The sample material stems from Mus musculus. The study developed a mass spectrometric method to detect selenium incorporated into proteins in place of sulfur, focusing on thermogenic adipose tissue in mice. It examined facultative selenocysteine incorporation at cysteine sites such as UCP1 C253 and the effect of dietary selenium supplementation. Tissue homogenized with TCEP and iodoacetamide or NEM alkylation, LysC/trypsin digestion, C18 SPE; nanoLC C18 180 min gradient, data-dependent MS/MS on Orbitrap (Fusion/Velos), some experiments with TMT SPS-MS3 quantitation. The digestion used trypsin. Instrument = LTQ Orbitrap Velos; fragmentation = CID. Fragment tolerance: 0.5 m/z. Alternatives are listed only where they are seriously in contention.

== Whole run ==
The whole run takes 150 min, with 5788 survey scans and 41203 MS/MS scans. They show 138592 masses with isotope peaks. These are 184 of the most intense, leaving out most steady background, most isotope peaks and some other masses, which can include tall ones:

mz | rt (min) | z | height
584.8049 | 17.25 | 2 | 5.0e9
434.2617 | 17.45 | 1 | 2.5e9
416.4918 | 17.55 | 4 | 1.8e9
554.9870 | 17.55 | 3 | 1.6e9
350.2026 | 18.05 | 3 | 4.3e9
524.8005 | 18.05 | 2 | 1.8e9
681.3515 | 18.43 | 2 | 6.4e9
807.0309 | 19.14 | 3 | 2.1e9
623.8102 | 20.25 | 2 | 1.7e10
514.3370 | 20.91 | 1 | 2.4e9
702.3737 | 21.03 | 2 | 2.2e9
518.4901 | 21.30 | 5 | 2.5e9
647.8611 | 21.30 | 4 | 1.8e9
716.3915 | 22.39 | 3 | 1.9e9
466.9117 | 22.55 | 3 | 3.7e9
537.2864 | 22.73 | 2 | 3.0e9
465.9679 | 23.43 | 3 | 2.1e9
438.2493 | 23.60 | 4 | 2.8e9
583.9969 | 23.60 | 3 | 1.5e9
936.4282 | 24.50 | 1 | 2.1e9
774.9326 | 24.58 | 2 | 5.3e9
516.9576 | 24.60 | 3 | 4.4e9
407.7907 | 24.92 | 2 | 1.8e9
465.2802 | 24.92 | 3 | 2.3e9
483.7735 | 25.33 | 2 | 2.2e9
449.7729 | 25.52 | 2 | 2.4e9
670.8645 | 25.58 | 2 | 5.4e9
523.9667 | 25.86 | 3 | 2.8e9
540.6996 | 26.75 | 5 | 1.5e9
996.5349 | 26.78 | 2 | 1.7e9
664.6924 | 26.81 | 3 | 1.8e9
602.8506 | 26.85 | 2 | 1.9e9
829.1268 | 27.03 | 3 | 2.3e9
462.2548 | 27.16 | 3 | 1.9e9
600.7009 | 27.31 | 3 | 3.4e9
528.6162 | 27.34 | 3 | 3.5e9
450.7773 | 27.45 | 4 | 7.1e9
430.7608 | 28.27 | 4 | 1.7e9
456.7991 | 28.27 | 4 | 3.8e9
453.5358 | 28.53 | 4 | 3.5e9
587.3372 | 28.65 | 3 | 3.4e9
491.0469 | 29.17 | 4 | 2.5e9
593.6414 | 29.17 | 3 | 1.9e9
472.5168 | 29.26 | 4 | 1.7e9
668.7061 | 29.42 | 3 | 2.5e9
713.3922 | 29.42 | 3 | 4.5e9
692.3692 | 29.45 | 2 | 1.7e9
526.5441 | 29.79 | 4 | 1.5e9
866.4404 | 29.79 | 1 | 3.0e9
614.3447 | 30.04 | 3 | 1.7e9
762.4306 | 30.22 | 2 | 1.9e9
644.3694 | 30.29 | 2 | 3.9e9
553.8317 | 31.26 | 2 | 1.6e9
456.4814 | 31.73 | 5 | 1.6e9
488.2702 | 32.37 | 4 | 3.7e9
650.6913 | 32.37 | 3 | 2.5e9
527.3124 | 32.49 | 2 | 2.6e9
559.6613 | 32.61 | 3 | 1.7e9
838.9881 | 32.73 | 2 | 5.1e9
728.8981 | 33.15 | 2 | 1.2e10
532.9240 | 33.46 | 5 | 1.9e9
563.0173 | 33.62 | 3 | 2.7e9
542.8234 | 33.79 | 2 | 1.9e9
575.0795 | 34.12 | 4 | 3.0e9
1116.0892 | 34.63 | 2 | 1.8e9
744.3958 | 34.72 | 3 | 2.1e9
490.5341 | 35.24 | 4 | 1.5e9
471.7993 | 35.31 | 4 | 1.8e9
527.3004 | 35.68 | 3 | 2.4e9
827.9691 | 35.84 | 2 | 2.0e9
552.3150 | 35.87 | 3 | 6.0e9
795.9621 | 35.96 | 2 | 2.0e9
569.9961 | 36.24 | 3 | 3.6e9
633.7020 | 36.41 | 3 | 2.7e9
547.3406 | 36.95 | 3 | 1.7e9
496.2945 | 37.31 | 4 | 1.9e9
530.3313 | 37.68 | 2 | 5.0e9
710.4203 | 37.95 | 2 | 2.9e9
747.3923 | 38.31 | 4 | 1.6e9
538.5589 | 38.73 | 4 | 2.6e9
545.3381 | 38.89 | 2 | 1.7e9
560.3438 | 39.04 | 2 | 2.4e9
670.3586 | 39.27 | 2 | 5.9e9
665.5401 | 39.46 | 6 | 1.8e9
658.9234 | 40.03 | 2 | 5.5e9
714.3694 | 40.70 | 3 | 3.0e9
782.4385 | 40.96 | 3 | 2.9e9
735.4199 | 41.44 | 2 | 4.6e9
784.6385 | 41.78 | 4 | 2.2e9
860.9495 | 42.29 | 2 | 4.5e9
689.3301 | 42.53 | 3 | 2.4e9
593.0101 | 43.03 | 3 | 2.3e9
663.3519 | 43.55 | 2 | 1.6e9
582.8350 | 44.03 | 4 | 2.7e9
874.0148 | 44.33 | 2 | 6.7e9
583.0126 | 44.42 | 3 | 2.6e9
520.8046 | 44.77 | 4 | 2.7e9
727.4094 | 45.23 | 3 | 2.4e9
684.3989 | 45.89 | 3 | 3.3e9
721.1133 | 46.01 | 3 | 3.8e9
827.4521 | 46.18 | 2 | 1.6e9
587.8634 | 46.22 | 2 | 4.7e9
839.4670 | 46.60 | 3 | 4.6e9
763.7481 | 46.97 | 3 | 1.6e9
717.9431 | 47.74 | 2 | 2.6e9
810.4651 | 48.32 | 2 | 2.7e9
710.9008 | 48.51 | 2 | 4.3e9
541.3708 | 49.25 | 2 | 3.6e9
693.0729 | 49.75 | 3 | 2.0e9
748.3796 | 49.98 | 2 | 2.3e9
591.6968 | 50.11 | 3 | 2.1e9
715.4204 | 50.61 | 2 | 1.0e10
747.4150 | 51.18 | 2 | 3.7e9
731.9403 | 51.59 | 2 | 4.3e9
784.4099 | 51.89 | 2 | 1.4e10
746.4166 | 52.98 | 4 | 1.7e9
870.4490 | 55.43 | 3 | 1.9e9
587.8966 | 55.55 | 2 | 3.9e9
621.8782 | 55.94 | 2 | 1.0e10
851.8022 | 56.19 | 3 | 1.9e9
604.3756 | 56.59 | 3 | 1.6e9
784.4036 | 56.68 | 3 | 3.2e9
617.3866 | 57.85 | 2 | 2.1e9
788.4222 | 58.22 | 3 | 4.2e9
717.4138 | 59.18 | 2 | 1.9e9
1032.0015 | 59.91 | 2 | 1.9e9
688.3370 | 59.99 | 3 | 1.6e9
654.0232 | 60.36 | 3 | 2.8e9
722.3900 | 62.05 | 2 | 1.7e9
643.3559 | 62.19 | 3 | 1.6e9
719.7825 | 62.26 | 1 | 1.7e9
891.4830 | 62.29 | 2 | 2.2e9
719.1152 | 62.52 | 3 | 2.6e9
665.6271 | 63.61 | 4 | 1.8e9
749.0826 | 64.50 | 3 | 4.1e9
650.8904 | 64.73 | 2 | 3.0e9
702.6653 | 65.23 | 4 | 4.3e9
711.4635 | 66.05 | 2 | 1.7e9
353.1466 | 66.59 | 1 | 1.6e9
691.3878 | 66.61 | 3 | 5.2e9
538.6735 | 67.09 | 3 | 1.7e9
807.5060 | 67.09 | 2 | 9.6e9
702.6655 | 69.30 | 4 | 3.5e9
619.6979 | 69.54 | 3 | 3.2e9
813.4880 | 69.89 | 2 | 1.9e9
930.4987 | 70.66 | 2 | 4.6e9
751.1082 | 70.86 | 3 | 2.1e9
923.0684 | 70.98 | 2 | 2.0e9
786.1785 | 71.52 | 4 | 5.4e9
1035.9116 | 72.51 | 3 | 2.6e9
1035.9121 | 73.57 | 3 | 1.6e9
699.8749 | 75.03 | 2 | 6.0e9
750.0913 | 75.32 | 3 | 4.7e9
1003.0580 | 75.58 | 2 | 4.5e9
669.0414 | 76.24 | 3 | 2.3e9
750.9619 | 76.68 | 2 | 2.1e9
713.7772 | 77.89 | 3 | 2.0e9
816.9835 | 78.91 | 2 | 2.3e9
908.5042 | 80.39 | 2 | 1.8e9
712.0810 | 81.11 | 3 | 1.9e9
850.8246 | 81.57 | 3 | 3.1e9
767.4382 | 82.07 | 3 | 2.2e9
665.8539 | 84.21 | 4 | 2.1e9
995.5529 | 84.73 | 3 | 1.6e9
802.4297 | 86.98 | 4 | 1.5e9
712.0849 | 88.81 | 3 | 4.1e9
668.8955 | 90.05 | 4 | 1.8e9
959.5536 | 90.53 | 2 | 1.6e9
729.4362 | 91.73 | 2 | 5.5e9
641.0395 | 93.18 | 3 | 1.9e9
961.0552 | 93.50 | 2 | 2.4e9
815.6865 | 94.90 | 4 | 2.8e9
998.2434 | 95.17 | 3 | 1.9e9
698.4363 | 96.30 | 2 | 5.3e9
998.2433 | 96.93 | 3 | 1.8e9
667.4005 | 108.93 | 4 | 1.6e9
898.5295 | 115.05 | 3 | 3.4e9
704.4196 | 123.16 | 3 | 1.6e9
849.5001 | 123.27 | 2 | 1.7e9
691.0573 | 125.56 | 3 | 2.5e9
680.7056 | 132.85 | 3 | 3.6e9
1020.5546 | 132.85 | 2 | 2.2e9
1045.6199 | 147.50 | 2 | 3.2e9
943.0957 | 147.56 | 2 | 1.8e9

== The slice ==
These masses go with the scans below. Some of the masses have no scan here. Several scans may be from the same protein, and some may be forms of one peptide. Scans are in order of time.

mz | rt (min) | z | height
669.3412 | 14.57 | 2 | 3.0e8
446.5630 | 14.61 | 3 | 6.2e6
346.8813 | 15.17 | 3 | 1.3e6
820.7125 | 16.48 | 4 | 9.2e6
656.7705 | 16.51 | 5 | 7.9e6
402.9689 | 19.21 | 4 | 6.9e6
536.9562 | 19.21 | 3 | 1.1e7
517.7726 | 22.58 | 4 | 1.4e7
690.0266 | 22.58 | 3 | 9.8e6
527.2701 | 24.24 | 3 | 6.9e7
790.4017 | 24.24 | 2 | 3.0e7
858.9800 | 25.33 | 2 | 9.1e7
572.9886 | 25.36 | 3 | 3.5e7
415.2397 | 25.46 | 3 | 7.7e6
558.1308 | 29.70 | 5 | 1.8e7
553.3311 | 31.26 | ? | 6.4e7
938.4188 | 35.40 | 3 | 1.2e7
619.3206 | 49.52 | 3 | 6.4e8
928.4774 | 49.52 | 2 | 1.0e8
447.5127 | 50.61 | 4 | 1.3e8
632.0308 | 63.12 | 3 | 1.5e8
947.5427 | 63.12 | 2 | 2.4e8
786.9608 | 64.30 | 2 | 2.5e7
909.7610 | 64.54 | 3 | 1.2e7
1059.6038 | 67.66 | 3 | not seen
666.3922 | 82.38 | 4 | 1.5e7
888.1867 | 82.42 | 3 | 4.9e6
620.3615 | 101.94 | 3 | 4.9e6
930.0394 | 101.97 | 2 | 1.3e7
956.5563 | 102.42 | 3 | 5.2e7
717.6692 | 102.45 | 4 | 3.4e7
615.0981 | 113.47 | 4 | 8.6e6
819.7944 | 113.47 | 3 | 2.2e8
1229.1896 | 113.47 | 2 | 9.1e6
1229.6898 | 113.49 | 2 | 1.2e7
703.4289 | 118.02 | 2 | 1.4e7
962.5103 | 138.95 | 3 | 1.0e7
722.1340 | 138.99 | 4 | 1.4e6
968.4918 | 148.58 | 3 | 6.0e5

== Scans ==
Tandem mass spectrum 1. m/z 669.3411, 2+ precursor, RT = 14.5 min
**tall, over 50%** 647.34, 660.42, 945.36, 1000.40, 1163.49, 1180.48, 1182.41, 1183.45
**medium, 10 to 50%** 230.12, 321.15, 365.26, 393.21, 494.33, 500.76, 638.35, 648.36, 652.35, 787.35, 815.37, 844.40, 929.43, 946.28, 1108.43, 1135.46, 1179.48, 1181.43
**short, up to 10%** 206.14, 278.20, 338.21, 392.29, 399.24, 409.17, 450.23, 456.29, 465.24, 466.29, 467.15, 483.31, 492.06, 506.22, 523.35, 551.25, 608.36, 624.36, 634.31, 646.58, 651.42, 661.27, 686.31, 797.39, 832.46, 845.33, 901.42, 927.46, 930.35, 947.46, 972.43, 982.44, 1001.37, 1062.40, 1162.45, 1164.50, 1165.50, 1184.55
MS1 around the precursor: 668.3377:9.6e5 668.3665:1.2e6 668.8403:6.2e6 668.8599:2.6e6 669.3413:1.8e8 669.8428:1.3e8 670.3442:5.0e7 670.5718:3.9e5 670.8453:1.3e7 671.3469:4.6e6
Annotation:
338.21,y2+
409.17,y3+
686.31,y5+
787.35,y6+
844.40,y7+
945.36,y8+
393.21,b1+
494.33,b2+
551.25,b3+
652.35,b4+
815.37,b5+
929.43,b6+
1000.40,b7+
1163.49,b8+
321.15,y2-NH3+
506.22,y4-NH3+
927.46,y8-H2O+
634.31,b4-H2O+
797.39,b5-H2O+
982.44,b7-H2O+
365.26,a1+
466.29,a2+
624.36,a4+
901.42,a6+
972.43,a7+
660.42,precursor-H2O++
845.33,y7+ iso1
930.35,b6+ iso1
946.28,y8+ iso1
1001.37,b7+ iso1
1164.50,b8+ iso1
Ranked matches:
- [+229.1629]-YTGTYNAYR [99%]
From: Mitochondrial brown fat uncoupling protein 1 (Ucp1, P12242)

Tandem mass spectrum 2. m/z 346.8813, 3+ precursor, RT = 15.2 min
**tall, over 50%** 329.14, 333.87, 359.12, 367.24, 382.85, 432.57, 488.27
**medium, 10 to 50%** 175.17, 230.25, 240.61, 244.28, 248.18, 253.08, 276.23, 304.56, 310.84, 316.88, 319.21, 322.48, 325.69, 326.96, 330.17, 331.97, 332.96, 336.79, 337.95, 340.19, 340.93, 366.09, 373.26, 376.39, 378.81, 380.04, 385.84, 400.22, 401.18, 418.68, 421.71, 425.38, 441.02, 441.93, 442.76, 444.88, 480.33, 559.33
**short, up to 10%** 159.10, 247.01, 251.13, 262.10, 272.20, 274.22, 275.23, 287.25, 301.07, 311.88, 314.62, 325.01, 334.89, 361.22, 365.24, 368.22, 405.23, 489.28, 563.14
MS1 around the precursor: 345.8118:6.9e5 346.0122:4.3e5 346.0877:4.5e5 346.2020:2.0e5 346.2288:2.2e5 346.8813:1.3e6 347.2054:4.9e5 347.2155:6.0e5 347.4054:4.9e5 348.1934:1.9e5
Annotation:
175.17,y1+
274.22,y2+
373.26,y3+
488.27,y4+
559.33,y5+
336.79,y6++
367.24,b1+
480.33,b2+
276.23,b3++
333.87,b4++
432.57,b6++
368.22,b1+ iso1
489.28,y4+ iso1
Ranked matches:
- [+229.1629]-HIADVVR [99%]
From: Ras-related protein Rab-34 (Rab34, Q64008)

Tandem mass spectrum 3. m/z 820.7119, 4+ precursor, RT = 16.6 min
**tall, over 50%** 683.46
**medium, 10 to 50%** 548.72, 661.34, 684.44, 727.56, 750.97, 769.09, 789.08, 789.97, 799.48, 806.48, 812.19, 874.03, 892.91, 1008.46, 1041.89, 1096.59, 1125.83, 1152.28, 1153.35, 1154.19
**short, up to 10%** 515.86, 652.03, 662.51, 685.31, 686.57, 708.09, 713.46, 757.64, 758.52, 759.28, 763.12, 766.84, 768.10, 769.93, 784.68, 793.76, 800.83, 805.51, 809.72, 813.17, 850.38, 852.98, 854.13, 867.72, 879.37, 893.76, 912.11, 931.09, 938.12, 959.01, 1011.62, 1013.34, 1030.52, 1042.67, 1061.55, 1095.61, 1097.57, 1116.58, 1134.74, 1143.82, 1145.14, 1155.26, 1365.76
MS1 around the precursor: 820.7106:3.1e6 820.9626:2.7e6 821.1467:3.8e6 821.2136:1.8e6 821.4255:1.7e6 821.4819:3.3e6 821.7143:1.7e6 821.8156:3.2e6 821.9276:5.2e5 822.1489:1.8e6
Annotation:
661.34,y6+
1030.52,y11+
708.09,b14+++
1125.83,b15++
750.97,b15+++
874.03,b20+++
912.11,b22+++ or y23-H2O+++
662.51,y6+ iso1
Ranked matches:
- [+229.1629]-EAVGEK[+229.1629]K[+229.1629]EPQPSGPQPSGGAGGGGGK[+229.1629] [90%]
From: Mitochondrial inner membrane m-AAA protease component AFG3L2 (Afg3l2, Q8JZQ2)

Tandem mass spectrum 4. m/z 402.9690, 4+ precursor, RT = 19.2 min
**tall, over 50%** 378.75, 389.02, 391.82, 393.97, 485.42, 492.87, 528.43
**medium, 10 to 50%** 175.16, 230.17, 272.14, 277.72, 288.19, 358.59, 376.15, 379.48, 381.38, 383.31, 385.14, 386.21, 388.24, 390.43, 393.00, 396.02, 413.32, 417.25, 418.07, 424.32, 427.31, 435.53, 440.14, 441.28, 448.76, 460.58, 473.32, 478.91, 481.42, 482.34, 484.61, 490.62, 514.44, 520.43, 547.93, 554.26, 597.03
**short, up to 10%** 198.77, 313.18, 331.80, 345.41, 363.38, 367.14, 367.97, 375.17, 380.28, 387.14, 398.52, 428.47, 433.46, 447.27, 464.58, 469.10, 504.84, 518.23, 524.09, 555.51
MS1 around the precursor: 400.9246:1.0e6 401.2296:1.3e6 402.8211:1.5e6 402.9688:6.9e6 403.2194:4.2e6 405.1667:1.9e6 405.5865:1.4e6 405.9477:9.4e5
Annotation:
175.16,y1+
288.19,y2+
417.25,y3+
554.26,y4+
313.18,y5++
427.31,y6++
484.61,y7++
520.43,y8++
378.75,b5++
492.87,b6++
528.43,b7++
597.03,b8++
Ranked matches:
- [+229.1629]-RLAADC[+125.0477]AHELR [99%]
From: Dehydrogenase/reductase SDR family member 1 (Dhrs1, Q99L04)

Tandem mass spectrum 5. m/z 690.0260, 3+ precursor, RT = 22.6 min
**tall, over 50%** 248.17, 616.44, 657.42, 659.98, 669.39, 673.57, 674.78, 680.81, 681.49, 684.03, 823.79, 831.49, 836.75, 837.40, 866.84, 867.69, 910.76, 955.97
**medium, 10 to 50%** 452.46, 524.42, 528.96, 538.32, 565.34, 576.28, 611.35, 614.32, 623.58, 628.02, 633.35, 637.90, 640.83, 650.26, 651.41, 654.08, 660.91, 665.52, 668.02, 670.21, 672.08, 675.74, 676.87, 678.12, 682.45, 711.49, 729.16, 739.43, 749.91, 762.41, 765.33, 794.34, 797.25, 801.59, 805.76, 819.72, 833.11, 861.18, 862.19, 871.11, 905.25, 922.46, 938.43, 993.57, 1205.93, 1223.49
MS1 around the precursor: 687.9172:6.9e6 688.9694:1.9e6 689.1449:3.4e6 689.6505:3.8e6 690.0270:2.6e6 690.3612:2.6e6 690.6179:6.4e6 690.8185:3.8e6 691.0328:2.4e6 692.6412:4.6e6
Annotation:
657.42,y6+
794.34,y7+
922.46,y8+
993.57,y9+
616.44,y11++
680.81,y12++
837.40,b4+
938.43,b5+
538.32,b6++
637.90,b8++
805.76,b11++
797.25,b11-H2O++ or b11-NH3++
684.03,precursor-H2O+++
Ranked matches:
- [+229.1629]-WYEETHAQHQALGIR [99%]
From: Microtubule-associated protein 1S (Map1s, Q8C052)

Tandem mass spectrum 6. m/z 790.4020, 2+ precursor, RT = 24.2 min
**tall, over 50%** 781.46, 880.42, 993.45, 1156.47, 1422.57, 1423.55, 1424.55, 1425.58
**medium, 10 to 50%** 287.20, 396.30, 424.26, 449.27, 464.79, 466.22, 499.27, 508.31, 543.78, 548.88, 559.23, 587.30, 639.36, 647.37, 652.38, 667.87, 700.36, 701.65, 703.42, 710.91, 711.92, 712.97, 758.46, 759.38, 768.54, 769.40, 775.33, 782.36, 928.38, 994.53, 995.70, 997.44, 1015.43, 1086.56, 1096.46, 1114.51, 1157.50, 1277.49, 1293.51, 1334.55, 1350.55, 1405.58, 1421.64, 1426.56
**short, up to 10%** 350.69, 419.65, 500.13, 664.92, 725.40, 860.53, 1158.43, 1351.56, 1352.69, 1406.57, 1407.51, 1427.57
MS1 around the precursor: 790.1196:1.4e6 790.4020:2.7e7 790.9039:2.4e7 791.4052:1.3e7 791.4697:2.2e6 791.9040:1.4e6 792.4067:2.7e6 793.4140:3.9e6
Annotation:
466.22,y4+
652.38,y6+
880.42,y7+
993.45,y8+
1156.47,y9+
1293.51,y10+
647.37,y10++
287.20,b1+
424.26,b2+
587.30,b3+
700.36,b4+
928.38,b5+
464.79,b5++
1015.43,b6+
508.31,b6++
1114.51,b7+
1277.49,b8+
1334.55,b9+
667.87,b9++
1405.58,b10+
703.42,b10++
449.27,y4-NH3+
997.44,b6-H2O+
1096.46,b7-H2O+
396.30,a2+
559.23,a3+
1086.56,a7+
781.46,precursor-H2O++
994.53,y8+ iso1
1157.50,y9+ iso1
1406.57,b10+ iso1
Ranked matches:
- [+229.1629]-GHYLC[+125.0477]SVYGAR [99%]
From: Dehydrogenase/reductase SDR family member 1 (Dhrs1, Q99L04)

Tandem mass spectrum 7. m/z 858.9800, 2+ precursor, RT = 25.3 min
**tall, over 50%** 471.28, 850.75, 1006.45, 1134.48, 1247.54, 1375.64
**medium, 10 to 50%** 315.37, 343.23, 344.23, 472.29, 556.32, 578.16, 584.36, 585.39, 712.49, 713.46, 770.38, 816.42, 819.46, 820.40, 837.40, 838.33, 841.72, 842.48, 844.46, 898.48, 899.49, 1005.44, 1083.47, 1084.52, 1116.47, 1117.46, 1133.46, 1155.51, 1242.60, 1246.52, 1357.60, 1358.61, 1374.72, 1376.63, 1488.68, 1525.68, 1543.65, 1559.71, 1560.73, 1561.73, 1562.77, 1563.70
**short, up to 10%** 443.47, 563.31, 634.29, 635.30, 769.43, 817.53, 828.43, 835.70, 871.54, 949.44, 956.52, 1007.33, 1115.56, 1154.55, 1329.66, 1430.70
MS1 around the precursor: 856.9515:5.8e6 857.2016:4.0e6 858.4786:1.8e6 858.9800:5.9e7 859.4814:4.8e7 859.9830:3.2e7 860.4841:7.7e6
Annotation:
563.31,y5+
634.29,y6+
819.46,y8+
1005.44,y10+
1133.46,y11+
1246.52,y12+
1374.72,y13+
343.23,b1+
471.28,b2+
584.36,b3+
712.49,b4+
769.43,b5+
898.48,b6+
1083.47,b8+
1154.55,b9+
1115.56,y11-H2O+
1116.47,y11-NH3+
1357.60,y13-NH3+
1525.68,b13-NH3+
315.37,a1+
443.47,a2+
556.32,a3+
850.75,precursor-NH3++
472.29,b2+ iso1
Ranked matches:
- [+229.1629]-LQIQGEGQASSTIR [99%]
From: Mitochondrial brown fat uncoupling protein 1 (Ucp1, P12242)

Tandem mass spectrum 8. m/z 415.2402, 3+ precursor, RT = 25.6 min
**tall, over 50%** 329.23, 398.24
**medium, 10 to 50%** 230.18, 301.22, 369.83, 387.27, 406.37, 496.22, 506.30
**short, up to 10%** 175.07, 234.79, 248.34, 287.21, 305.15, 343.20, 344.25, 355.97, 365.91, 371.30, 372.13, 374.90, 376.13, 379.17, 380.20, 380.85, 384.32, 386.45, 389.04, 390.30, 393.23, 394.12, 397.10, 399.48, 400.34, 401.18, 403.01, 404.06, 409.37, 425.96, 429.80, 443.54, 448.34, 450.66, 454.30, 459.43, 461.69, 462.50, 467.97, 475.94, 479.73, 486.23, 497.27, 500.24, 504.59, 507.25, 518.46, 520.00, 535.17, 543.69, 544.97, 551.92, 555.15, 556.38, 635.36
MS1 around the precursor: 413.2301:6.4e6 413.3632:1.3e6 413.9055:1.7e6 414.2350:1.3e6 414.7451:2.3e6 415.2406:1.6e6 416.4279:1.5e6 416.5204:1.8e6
Annotation:
175.07,y1+
393.23,y3+
506.30,y4+
635.36,y5+
496.22,b2+
369.83,b4++
409.37,precursor-H2O+++
394.12,y3+ iso1
497.27,b2+ iso1
507.25,y4+ iso1
Ranked matches:
- [+229.1629]-EHLELFAR [99%]
From: ATP-binding cassette sub-family A member 7 (Abca7, Q91V24)

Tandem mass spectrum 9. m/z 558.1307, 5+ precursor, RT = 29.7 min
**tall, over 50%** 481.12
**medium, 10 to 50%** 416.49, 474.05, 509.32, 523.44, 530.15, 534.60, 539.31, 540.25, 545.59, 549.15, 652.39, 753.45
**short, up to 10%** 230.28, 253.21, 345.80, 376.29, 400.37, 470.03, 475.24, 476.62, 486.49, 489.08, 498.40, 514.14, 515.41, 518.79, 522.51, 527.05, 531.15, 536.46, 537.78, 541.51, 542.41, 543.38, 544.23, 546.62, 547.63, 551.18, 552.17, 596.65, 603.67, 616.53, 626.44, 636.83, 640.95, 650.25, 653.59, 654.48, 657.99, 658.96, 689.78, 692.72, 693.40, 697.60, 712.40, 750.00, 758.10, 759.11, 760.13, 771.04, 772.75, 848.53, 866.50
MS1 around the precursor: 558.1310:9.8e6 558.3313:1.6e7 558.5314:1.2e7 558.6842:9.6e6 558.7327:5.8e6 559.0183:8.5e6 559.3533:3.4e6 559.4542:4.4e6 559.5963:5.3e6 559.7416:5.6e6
Annotation: nothing assigned
Ranked matches: no peptide assigned

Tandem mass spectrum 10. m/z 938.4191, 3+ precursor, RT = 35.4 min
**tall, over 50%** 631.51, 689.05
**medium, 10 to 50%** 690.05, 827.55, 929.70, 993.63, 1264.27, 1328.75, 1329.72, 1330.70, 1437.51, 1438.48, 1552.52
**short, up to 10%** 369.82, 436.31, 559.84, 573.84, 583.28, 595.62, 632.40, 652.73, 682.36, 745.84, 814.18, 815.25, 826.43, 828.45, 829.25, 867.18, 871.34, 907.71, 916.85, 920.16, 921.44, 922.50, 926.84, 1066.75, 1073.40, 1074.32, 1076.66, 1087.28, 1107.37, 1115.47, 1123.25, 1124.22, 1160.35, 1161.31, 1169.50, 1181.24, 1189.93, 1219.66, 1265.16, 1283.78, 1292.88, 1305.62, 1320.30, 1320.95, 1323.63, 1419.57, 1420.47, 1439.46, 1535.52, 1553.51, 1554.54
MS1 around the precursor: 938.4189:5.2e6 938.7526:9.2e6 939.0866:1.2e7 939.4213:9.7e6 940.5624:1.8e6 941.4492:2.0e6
Annotation:
436.31,y4+
1073.40,y9+
1160.35,y10+
1323.63,y11+
1437.51,y13+
1552.52,y14+
1264.27,y23++
369.82,b5++
573.84,b9++
631.51,b10++
689.05,b11++
745.84,b13++
827.55,b14++
871.34,b15++
993.63,b17++
1124.22,b19++
1074.32,y9+ iso1
1161.31,y10+ iso1
1438.48,y13+ iso1
1553.51,y14+ iso1
Ranked matches:
- [+229.1629]-GPPSR[+14.0157]GGYMDDGGYSMNFNMSSSR [80%]
From: RNA binding motif protein, X-linked-like-1 (Rbmxl1, Q91VM5), if the peptide is right

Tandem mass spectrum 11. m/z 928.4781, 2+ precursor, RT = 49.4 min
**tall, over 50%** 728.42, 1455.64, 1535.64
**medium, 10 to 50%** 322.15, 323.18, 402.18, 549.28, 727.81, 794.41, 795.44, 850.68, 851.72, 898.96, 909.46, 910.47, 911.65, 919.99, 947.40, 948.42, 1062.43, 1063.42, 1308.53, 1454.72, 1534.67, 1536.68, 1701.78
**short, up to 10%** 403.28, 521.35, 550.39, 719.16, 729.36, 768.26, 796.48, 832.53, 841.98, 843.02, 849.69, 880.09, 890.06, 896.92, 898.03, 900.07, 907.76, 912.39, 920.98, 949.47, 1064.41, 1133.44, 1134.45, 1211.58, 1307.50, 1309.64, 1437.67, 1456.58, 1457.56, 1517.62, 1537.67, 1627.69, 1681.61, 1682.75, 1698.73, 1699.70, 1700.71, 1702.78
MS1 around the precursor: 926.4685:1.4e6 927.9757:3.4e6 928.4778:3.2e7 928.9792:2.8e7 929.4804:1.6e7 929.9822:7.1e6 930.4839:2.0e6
Annotation:
322.15,y2+
794.41,y4+
909.46,y5+
1307.50,y8+
1454.72,y9+
727.81,y9++
402.18,b2+
549.28,b3+
947.40,b6+
1062.43,b7+
1534.67,b9+
1437.67,y9-NH3+
1517.62,b9-NH3+
521.35,a3+
403.28,b2+ iso1
550.39,b3+ iso1
Ranked matches:
- [+229.1629]-GDFPWDDK[+229.1629]DFR [99%]
From: Mitochondrial inner membrane m-AAA protease component AFG3L2 (Afg3l2, Q8JZQ2)

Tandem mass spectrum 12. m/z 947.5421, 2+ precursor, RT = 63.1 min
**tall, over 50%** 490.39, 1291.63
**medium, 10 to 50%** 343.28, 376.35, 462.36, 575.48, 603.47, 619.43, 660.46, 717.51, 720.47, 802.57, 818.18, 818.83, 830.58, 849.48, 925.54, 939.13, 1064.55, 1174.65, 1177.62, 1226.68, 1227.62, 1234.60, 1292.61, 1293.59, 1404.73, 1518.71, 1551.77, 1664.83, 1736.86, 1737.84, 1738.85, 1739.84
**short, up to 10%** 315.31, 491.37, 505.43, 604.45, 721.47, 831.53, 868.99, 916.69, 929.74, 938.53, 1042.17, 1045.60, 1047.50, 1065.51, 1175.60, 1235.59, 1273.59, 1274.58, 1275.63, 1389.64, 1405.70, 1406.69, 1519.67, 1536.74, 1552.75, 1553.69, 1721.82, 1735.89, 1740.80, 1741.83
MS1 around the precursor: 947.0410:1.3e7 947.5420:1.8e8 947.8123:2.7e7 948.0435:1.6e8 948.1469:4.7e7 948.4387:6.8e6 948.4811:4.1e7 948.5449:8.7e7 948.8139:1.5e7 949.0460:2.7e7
Annotation:
376.35,y1+
505.43,y2+
619.43,y3+
720.47,y4+
849.48,y5+
1064.55,y7+
1177.62,y8+
1234.60,y9+
1291.63,y10+
1404.73,y11+
1551.77,y12+
343.28,b1+
490.39,b2+
603.47,b3+
660.46,b4+
717.51,b5+
830.58,b6+
1045.60,b8+
1174.65,b9+
1389.64,b11+
1518.71,b12+
1047.50,y7-NH3+
1273.59,y10-H2O+
1274.58,y10-NH3+
315.31,a1+
462.36,a2+
575.48,a3+
802.57,a6+
938.53,precursor-H2O++
491.37,b2+ iso1
604.45,b3+ iso1
721.47,y4+ iso1
831.53,b6+ iso1
1065.51,y7+ iso1
1175.60,b9+ iso1
1235.59,y9+ iso1
1275.63,y10-NH3+ iso1
1292.61,y10+ iso1
1405.70,y11+ iso1
1519.67,b12+ iso1
1552.75,y12+ iso1
Ranked matches:
- [+229.1629]-LFIGGLNTETNEK[+229.1629] [99%]
From: RNA binding motif protein, X-linked-like-1 (Rbmxl1, Q91VM5) (or a close relative)

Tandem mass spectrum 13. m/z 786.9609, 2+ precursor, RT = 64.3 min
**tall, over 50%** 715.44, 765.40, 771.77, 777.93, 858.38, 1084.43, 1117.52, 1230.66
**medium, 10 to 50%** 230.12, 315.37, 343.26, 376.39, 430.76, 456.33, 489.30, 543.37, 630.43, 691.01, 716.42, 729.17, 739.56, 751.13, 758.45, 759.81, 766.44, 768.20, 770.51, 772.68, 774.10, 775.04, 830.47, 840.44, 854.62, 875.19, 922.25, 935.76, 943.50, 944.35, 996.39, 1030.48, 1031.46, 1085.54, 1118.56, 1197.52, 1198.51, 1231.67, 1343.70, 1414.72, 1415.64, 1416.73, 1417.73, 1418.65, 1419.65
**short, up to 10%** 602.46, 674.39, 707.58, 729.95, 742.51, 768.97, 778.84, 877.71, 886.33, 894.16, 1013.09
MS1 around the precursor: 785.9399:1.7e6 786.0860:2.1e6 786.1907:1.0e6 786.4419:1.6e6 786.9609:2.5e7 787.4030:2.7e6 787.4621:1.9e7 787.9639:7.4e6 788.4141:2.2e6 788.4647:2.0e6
Annotation:
376.39,y1+
489.30,y2+
715.44,y4+
943.50,y5+
1030.48,y6+
1117.52,y7+
1230.66,y8+
343.26,b1+
456.33,b2+
543.37,b3+
630.43,b4+
858.38,b5+
1084.43,b7+
1197.52,b8+
840.44,b5-H2O+
315.37,a1+
830.47,a5+
777.93,precursor-H2O++
716.42,y4+ iso1
944.35,y5+ iso1
1031.46,y6+ iso1
1085.54,b7+ iso1
1118.56,y7+ iso1
1198.51,b8+ iso1
1231.67,y8+ iso1
Ranked matches:
- [+229.1629]-ILSSC[+125.0477]PEIK[+229.1629] [99%]
From: Pyridoxal phosphate homeostasis protein (Plpbp, Q9Z2Y8)

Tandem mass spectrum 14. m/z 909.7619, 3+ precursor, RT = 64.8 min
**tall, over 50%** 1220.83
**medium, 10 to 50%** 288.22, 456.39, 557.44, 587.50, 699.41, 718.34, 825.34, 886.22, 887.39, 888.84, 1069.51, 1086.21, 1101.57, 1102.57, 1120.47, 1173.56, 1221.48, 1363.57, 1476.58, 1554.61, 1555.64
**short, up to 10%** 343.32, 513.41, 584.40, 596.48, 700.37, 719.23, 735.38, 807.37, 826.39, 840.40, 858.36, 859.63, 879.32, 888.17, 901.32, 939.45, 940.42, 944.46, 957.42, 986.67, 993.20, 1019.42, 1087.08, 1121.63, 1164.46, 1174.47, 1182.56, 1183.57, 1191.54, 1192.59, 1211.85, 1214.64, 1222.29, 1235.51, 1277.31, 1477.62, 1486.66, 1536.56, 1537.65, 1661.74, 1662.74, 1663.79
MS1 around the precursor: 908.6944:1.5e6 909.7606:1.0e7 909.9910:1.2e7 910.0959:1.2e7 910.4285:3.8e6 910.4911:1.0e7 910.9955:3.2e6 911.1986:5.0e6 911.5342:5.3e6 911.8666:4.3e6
Annotation:
288.22,y2+
557.44,y5+
840.40,y8+
939.45,y9+
1173.56,y11+
587.50,y11++
825.34,b5+
1069.51,b7+
1182.56,b8+
1554.61,b12+
944.46,b15++
993.20,b16++
1086.21,b18++
1220.83,b21++
1277.31,b22++
807.37,b5-H2O+
1164.46,b8-H2O+
940.42,y9+ iso1
1174.47,y11+ iso1
1555.64,b12+ iso1
Ranked matches:
- [+229.1629]-DGMEYPFIGEGEPHVD[-18.0106]GEPGDLR [25%]
- [+229.1629]-DGMEYPFIGE[-18.0106]GEPHVDGEPGDLR [15%]
- [+229.1629]-DGMEYPFIGEGE[-18.0106]PHVDGEPGDLR [10%]
- [+229.1629]-D[-18.0106]GMEYPFIGEGEPHVDGEPGDLR [10%]
The peaks do not settle the modification site.
From: DnaJ homolog subfamily B member 11 (Dnajb11, Q99KV1), if the peptide is right

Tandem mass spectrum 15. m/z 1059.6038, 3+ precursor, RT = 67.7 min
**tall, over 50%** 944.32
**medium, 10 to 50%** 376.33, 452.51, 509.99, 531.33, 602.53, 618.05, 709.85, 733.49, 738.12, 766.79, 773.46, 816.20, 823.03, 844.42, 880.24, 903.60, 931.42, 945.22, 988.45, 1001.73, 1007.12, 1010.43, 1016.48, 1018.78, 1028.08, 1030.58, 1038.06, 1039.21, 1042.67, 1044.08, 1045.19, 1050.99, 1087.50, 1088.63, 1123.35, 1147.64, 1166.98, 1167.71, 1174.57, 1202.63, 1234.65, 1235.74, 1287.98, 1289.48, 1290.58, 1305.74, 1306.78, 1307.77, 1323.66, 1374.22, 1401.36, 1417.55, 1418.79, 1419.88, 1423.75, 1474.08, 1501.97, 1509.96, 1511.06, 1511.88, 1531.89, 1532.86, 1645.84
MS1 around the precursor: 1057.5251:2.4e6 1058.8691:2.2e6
Annotation:
376.33,y1+
1305.74,y8+
1418.79,y9+
709.85,y9++
1531.89,y10+
1018.78,y14++
1166.98,y17++
1374.22,y20++
844.42,b5+
880.24,b13++
1401.36,b21++
1174.57,y7-H2O+
1016.48,a7+
766.79,b11++ or y10++
1123.35,b8-H2O+ or y16-NH3++
1645.84,y11+ or b12+
1306.78,y8+ iso1
1419.88,y9+ iso1
1532.86,y10+ iso1
Ranked matches:
- [+229.1629]-SIVC[+125.0477]SAED[-18.0106]SFRNLILFFRPRLK[+229.1629] [25%]
- [+229.1629]-SIVC[+125.0477]SAE[-18.0106]DSFRNLILFFRPRLK[+229.1629] [10%]
The peaks do not settle the modification site.
From: Interferon-induced helicase C domain-containing protein 1 (Ifih1, Q8R5F7), if the peptide is right

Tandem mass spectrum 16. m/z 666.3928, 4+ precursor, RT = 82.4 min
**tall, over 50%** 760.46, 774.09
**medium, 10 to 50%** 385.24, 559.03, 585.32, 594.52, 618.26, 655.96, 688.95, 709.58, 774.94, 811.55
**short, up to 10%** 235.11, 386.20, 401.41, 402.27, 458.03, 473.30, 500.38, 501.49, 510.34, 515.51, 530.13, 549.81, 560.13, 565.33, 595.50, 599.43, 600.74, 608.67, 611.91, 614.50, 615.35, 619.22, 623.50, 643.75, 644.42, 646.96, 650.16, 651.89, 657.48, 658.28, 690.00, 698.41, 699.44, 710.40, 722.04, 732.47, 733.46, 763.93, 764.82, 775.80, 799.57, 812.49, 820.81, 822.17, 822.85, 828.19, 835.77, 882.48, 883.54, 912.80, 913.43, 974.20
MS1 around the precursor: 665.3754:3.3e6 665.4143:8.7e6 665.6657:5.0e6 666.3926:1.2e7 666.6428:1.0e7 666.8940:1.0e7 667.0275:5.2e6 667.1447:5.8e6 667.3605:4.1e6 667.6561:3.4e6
Annotation:
385.24,y3+
500.38,y4+
599.43,y5+
698.41,y6+
811.55,y7+
559.03,y10++
623.50,y11++
709.58,b9++
774.09,b10++
594.52,b12+++
618.26,b13+++
655.96,b14+++
688.95,b15+++
760.46,b17+++
614.50,y11-H2O++
386.20,y3+ iso1
699.44,y6+ iso1
812.49,y7+ iso1
Ranked matches:
- [+229.1629]-K[+229.1629]TLISGMIDEPHAIVVDPLR [99%]
From: Prolow-density lipoprotein receptor-related protein 1 (Lrp1, Q91ZX7)

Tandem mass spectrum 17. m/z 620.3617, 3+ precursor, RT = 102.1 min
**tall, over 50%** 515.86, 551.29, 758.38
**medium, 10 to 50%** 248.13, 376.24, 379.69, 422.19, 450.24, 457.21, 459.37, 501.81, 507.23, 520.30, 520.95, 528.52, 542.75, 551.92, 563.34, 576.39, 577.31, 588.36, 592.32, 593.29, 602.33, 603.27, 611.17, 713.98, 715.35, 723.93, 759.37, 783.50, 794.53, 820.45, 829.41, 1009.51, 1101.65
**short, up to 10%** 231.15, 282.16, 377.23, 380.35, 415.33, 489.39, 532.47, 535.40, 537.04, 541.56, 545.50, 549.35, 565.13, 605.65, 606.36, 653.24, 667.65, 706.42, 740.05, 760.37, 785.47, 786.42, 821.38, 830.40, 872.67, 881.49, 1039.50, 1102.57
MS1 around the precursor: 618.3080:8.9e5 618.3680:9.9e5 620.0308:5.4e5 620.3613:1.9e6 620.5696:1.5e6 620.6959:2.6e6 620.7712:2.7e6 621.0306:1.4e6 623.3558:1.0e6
Annotation:
532.47,y4+
758.38,y6+
379.69,y6++
829.41,y7+
415.33,y7++
1039.50,y9+
520.30,y9++
706.42,b4+
820.45,b5+
459.37,b6++
515.86,b7++
1101.65,b8+
551.29,b8++
794.53,b12++
785.47,b12-H2O++
759.37,y6+ iso1
821.38,b5+ iso1
830.40,y7+ iso1
1102.57,b8+ iso1
Ranked matches:
- [+229.1629]-TYVLNPLAPEFIPR [90%]
From: Probable helicase with zinc finger domain (Helz, Q6DFV5)

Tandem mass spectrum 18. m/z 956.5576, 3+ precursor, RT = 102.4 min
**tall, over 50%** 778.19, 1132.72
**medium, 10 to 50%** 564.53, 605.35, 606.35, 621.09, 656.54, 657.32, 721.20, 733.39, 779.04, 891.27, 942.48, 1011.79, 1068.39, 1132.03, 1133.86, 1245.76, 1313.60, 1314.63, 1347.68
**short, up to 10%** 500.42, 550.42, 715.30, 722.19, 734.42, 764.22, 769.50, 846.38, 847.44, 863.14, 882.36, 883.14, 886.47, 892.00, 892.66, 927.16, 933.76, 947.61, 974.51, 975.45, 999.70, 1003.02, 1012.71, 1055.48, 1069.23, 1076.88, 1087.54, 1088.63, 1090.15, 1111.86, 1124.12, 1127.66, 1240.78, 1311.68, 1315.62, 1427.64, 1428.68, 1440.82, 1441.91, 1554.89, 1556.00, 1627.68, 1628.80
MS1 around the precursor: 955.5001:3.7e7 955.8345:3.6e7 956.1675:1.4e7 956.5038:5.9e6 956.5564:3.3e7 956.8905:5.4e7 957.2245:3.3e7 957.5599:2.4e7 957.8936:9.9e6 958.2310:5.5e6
Annotation:
605.35,y5+
733.39,y6+
846.38,y7+
974.51,y8+
1087.54,y9+
1313.60,y11+
1427.64,y12+
1627.68,y14+
886.47,b4+
999.70,b5+
500.42,b5++
1127.66,b6+
564.53,b6++
1240.78,b7+
621.09,b7++
1311.68,b8+
656.54,b8++
1440.82,b9+
721.20,b9++
1554.89,b10+
778.19,b10++
891.27,b12++
947.61,b13++
1011.79,b14++
1068.39,b15++
1132.03,b16++
1347.68,b20++
715.30,y6-H2O+
606.35,y5+ iso1
734.42,y6+ iso1
1314.63,y11+ iso1
1428.68,y12+ iso1
1628.80,y14+ iso1
Ranked matches:
- [+229.1629]-K[+229.1629]VSLLQIAENPELQLQPEGFR [99%]
From: Kelch domain-containing protein 7A (Klhdc7a, A2APT9)

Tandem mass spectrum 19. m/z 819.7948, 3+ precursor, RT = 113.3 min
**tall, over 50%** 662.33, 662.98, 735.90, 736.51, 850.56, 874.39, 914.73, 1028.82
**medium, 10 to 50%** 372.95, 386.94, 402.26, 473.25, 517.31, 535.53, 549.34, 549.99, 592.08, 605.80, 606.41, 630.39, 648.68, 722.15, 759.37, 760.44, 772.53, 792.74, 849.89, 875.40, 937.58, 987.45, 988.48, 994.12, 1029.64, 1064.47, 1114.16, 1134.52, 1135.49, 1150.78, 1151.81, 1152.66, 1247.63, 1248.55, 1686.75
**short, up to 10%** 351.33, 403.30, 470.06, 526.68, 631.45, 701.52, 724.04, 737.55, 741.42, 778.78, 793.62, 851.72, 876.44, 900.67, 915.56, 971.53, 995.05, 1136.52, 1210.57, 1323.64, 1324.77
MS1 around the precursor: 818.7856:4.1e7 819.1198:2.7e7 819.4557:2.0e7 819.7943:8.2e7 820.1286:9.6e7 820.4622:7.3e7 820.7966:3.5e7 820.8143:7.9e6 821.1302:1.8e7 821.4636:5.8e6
Annotation:
402.26,y4+
517.31,y5+
630.39,y6+
759.37,y7+
874.39,y8+
987.45,y9+
1134.52,y10+
1247.63,y11+
701.52,b2+
351.33,b2++
772.53,b3+
386.94,b3++
549.34,b5++
1210.57,b6+
605.80,b6++
1323.64,b7+
662.33,b7++
735.90,b8++
792.74,b9++
849.89,b10++
914.73,b11++
971.53,b12++
1028.82,b13++
1064.47,b14++
741.42,y7-H2O+
403.30,y4+ iso1
631.45,y6+ iso1
760.44,y7+ iso1
875.40,y8+ iso1
988.48,y9+ iso1
1135.49,y10+ iso1
1248.55,y11+ iso1
1324.77,b7+ iso1
Ranked matches:
- [+229.1629]-K[+229.1629]NAPC[+125.0477]ILFIDEIDAVGR [99%]
From: Mitochondrial inner membrane m-AAA protease component AFG3L2 (Afg3l2, Q8JZQ2)

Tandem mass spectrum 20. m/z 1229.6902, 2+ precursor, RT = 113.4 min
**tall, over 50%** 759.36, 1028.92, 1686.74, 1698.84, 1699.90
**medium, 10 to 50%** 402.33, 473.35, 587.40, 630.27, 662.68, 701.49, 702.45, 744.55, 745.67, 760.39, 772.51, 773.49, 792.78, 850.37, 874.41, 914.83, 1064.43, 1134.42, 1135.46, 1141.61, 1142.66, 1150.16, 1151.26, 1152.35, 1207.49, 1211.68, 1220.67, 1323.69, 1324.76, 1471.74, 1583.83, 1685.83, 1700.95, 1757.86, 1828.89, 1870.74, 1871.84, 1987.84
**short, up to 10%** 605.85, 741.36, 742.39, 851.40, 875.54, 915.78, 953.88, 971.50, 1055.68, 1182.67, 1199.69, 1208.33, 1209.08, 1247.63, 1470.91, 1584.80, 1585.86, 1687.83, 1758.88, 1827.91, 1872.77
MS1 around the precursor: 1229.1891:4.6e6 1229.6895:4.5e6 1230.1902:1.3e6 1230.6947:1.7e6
Relative to scan 19, the neutral mass is about 1.00 Da heavier. Shared peaks include scan 19's b12++, b13++, y4+, y6+, y7+, y8+, y10+ and y11+.
Annotation:
402.33,y4+
630.27,y6+
759.36,y7+
874.41,y8+
1134.42,y10+
1247.63,y11+
1685.83,y14+
1871.84,y16+
587.40,b1+
702.45,b2+
773.49,b3+
1211.68,b6+
1324.76,b7+
1471.74,b8+
1699.90,b10+
1828.89,b11+
971.50,b12++
1028.92,b13++
1142.66,b16++
741.36,y7-H2O+
1220.67,precursor-H2O++
760.39,y7+ iso1
875.54,y8+ iso1
1700.95,b10+ iso1
1872.77,y16+ iso1
Ranked matches:
- [+229.1629]-K[+229.1629]N[+0.9840]APC[+125.0477]ILFIDEIDAVGR [55%]
- [+229.1629]-K[+229.1629]NAPC[+125.0477]ILFIDEIDAVGR selected as M+1 [35%]
Deamidation and a 13C precursor both add about 1 Da.
From: Mitochondrial inner membrane m-AAA protease component AFG3L2 (Afg3l2, Q8JZQ2)

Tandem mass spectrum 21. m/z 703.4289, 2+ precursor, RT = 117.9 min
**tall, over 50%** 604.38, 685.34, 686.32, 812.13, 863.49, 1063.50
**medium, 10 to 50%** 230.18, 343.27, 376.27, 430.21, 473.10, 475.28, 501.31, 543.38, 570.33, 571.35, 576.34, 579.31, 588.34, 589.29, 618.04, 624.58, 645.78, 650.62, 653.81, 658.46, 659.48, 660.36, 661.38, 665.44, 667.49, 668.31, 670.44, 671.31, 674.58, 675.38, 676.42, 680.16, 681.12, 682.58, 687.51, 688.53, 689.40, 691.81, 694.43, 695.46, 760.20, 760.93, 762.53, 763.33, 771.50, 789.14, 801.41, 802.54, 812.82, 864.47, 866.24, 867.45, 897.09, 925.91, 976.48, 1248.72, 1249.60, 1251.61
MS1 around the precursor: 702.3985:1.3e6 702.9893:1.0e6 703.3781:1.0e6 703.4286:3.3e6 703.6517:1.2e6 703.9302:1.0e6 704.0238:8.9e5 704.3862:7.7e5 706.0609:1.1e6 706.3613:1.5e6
Annotation:
863.49,y7+
976.48,y8+
1063.50,y9+
343.27,b1+
430.21,b2+
543.38,b3+
771.50,b5+
694.43,precursor-H2O++
864.47,y7+ iso1
Ranked matches:
- [+229.1629]-LSLPMFTVLR [90%]
From: Nucleotide sugar transporter SLC35D2 (Slc35d2, Q762D5)

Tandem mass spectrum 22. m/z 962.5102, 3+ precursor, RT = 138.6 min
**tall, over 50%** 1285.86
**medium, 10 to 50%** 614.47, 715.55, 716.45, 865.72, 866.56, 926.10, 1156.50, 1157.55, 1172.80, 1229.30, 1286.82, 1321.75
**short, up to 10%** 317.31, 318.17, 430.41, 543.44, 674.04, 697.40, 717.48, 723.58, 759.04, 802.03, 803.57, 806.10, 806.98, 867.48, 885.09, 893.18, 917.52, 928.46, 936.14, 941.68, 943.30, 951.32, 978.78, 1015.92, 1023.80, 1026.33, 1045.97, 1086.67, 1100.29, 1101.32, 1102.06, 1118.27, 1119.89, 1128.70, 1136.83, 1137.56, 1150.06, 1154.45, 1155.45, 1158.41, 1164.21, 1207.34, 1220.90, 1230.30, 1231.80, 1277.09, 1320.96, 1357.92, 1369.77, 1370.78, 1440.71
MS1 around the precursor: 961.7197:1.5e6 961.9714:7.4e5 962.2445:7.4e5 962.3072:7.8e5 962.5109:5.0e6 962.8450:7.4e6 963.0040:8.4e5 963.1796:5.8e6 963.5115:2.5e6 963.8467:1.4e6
Annotation:
317.31,y3+
430.41,y4+
543.44,y5+
928.46,y9+
1156.50,y10+
1369.77,y12+
1440.71,y13+
715.55,b5+
1231.80,b11+
723.58,b13++
759.04,b14++
865.72,b16++
1101.32,b19++
1320.96,b24++
697.40,b5-H2O+
614.47,y6+ or b4+
1157.55,y10+ iso1
Ranked matches:
- [+229.1629]-LASLTPGFSGADVANVC[+125.0477]NEAALIAAR [90%]
From: Mitochondrial inner membrane m-AAA protease component AFG3L2 (Afg3l2, Q8JZQ2)

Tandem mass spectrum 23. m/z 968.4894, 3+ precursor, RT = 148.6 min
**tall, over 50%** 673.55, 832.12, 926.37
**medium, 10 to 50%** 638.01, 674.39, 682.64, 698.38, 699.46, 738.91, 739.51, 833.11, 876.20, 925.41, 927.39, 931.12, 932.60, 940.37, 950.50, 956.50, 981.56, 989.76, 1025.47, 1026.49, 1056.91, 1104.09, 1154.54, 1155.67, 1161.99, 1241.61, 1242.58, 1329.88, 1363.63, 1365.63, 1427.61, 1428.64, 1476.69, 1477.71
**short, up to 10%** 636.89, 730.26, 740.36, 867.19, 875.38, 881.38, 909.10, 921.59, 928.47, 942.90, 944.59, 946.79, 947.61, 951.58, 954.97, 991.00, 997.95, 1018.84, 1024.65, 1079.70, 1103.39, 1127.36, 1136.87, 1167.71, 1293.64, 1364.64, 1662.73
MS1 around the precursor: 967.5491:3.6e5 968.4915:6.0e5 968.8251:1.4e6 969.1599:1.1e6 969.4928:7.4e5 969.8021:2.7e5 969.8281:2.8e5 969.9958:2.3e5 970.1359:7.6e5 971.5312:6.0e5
Annotation:
698.38,y6+
926.37,y7+
1025.47,y8+
1154.54,y9+
1241.61,y10+
1427.61,y11+
1018.84,y17++
981.56,b5+
1363.63,b9+
1476.69,b10+
738.91,b10++
1662.73,b11+
832.12,b11++
875.38,b12++
989.76,b14++
1103.39,b15++
1329.88,b19++
1365.63,b20++
931.12,b13-H2O++
699.46,y6+ iso1
927.39,y7+ iso1
1026.49,y8+ iso1
1242.58,y10+ iso1
1364.64,b9+ iso1
1428.64,y11+ iso1
1477.71,b10+ iso1
Ranked matches:
- [+229.1629]-VFC[+125.0477]YNPLTAIWSEVC[+125.0477]PLNQAR [90%]
From: Kelch domain-containing protein 7A (Klhdc7a, A2APT9)

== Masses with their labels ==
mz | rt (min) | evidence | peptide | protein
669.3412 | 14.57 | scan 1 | [+229.1629]-YTGTYNAYR | Ucp1
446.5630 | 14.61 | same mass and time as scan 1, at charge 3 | [+229.1629]-YTGTYNAYR | Ucp1
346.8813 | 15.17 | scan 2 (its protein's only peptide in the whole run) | [+229.1629]-HIADVVR | Rab34 (rests on one peptide)
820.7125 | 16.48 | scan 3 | [+229.1629]-EAVGEK[+229.1629]K[+229.1629]EPQPSGPQPSGGAGGGGGK[+229.1629] | Afg3l2
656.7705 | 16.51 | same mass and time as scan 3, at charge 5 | [+229.1629]-EAVGEK[+229.1629]K[+229.1629]EPQPSGPQPSGGAGGGGGK[+229.1629] | Afg3l2
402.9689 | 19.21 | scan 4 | [+229.1629]-RLAADC[+125.0477]AHELR | Dhrs1
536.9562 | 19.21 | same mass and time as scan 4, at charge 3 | [+229.1629]-RLAADC[+125.0477]AHELR | Dhrs1
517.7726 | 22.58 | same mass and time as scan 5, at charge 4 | [+229.1629]-WYEETHAQHQALGIR | Map1s
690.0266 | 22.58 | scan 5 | [+229.1629]-WYEETHAQHQALGIR | Map1s
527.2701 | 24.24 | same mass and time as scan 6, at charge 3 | [+229.1629]-GHYLC[+125.0477]SVYGAR | Dhrs1
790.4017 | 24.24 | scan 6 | [+229.1629]-GHYLC[+125.0477]SVYGAR | Dhrs1
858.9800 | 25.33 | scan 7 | [+229.1629]-LQIQGEGQASSTIR | Ucp1
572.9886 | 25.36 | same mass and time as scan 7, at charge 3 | [+229.1629]-LQIQGEGQASSTIR | Ucp1
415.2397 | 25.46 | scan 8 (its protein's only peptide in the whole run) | [+229.1629]-EHLELFAR | Abca7 (rests on one peptide)
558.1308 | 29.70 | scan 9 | unknown | -
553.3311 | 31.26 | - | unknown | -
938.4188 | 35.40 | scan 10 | [+229.1629]-GPPSR[+14.0157]GGYMDDGGYSMNFNMSSSR (uncertain) | Rbmxl1, if the peptide is right
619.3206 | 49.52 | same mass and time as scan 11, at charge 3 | [+229.1629]-GDFPWDDK[+229.1629]DFR | Afg3l2
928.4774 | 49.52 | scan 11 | [+229.1629]-GDFPWDDK[+229.1629]DFR | Afg3l2
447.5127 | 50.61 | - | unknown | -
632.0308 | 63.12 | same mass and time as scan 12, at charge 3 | [+229.1629]-LFIGGLNTETNEK[+229.1629] | Rbmxl1 (or a close relative)
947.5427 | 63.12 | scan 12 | [+229.1629]-LFIGGLNTETNEK[+229.1629] | Rbmxl1 (or a close relative)
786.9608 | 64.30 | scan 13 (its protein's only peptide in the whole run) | [+229.1629]-ILSSC[+125.0477]PEIK[+229.1629] | Plpbp (rests on one peptide)
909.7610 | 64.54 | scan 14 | [+229.1629]-DGMEYPFIGEGEPHVD[-18.0106]GEPGDLR (only a guess) | Dnajb11, if the peptide is right
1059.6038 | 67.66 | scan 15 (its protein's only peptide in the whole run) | [+229.1629]-SIVC[+125.0477]SAED[-18.0106]SFRNLILFFRPRLK[+229.1629] (only a guess) | Ifih1, if the peptide is right (rests on one peptide)
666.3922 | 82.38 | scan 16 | [+229.1629]-K[+229.1629]TLISGMIDEPHAIVVDPLR | Lrp1
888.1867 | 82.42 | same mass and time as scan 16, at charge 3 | [+229.1629]-K[+229.1629]TLISGMIDEPHAIVVDPLR | Lrp1
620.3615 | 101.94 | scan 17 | [+229.1629]-TYVLNPLAPEFIPR | Helz
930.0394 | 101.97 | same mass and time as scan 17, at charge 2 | [+229.1629]-TYVLNPLAPEFIPR | Helz
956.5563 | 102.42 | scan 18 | [+229.1629]-K[+229.1629]VSLLQIAENPELQLQPEGFR | Klhdc7a
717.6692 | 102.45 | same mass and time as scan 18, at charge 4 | [+229.1629]-K[+229.1629]VSLLQIAENPELQLQPEGFR | Klhdc7a
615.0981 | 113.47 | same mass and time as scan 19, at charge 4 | [+229.1629]-K[+229.1629]NAPC[+125.0477]ILFIDEIDAVGR | Afg3l2
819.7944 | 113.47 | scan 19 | [+229.1629]-K[+229.1629]NAPC[+125.0477]ILFIDEIDAVGR | Afg3l2
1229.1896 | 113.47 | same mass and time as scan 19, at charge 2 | [+229.1629]-K[+229.1629]NAPC[+125.0477]ILFIDEIDAVGR | Afg3l2
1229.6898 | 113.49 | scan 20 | [+229.1629]-K[+229.1629]N[+0.9840]APC[+125.0477]ILFIDEIDAVGR (uncertain) | Afg3l2
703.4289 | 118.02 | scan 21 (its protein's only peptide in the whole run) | [+229.1629]-LSLPMFTVLR | Slc35d2 (rests on one peptide)
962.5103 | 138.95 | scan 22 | [+229.1629]-LASLTPGFSGADVANVC[+125.0477]NEAALIAAR | Afg3l2
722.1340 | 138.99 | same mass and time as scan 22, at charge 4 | [+229.1629]-LASLTPGFSGADVANVC[+125.0477]NEAALIAAR | Afg3l2
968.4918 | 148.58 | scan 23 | [+229.1629]-VFC[+125.0477]YNPLTAIWSEVC[+125.0477]PLNQAR | Klhdc7a

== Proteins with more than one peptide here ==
- Scans 1 and 7: 2 peptides of Mitochondrial brown fat uncoupling protein 1 (Ucp1, P12242). These scans cover residues 41-54 and 154-162 of its 307 residues.
- Scans 3, 11, 19, 20 and 22: 4 peptides of Mitochondrial inner membrane m-AAA protease component AFG3L2 (Afg3l2, Q8JZQ2). These scans cover residues 91-116, 133-143, 397-413 and 508-533 of its 802 residues.
- Scans 4 and 6: 2 peptides of Dehydrogenase/reductase SDR family member 1 (Dhrs1, Q99L04). These scans cover residues 126-136 and 172-182 of its 313 residues.
- Scans 18 and 23: 2 peptides of Kelch domain-containing protein 7A (Klhdc7a, A2APT9). These scans cover residues 359-379 and 555-575 of its 773 residues.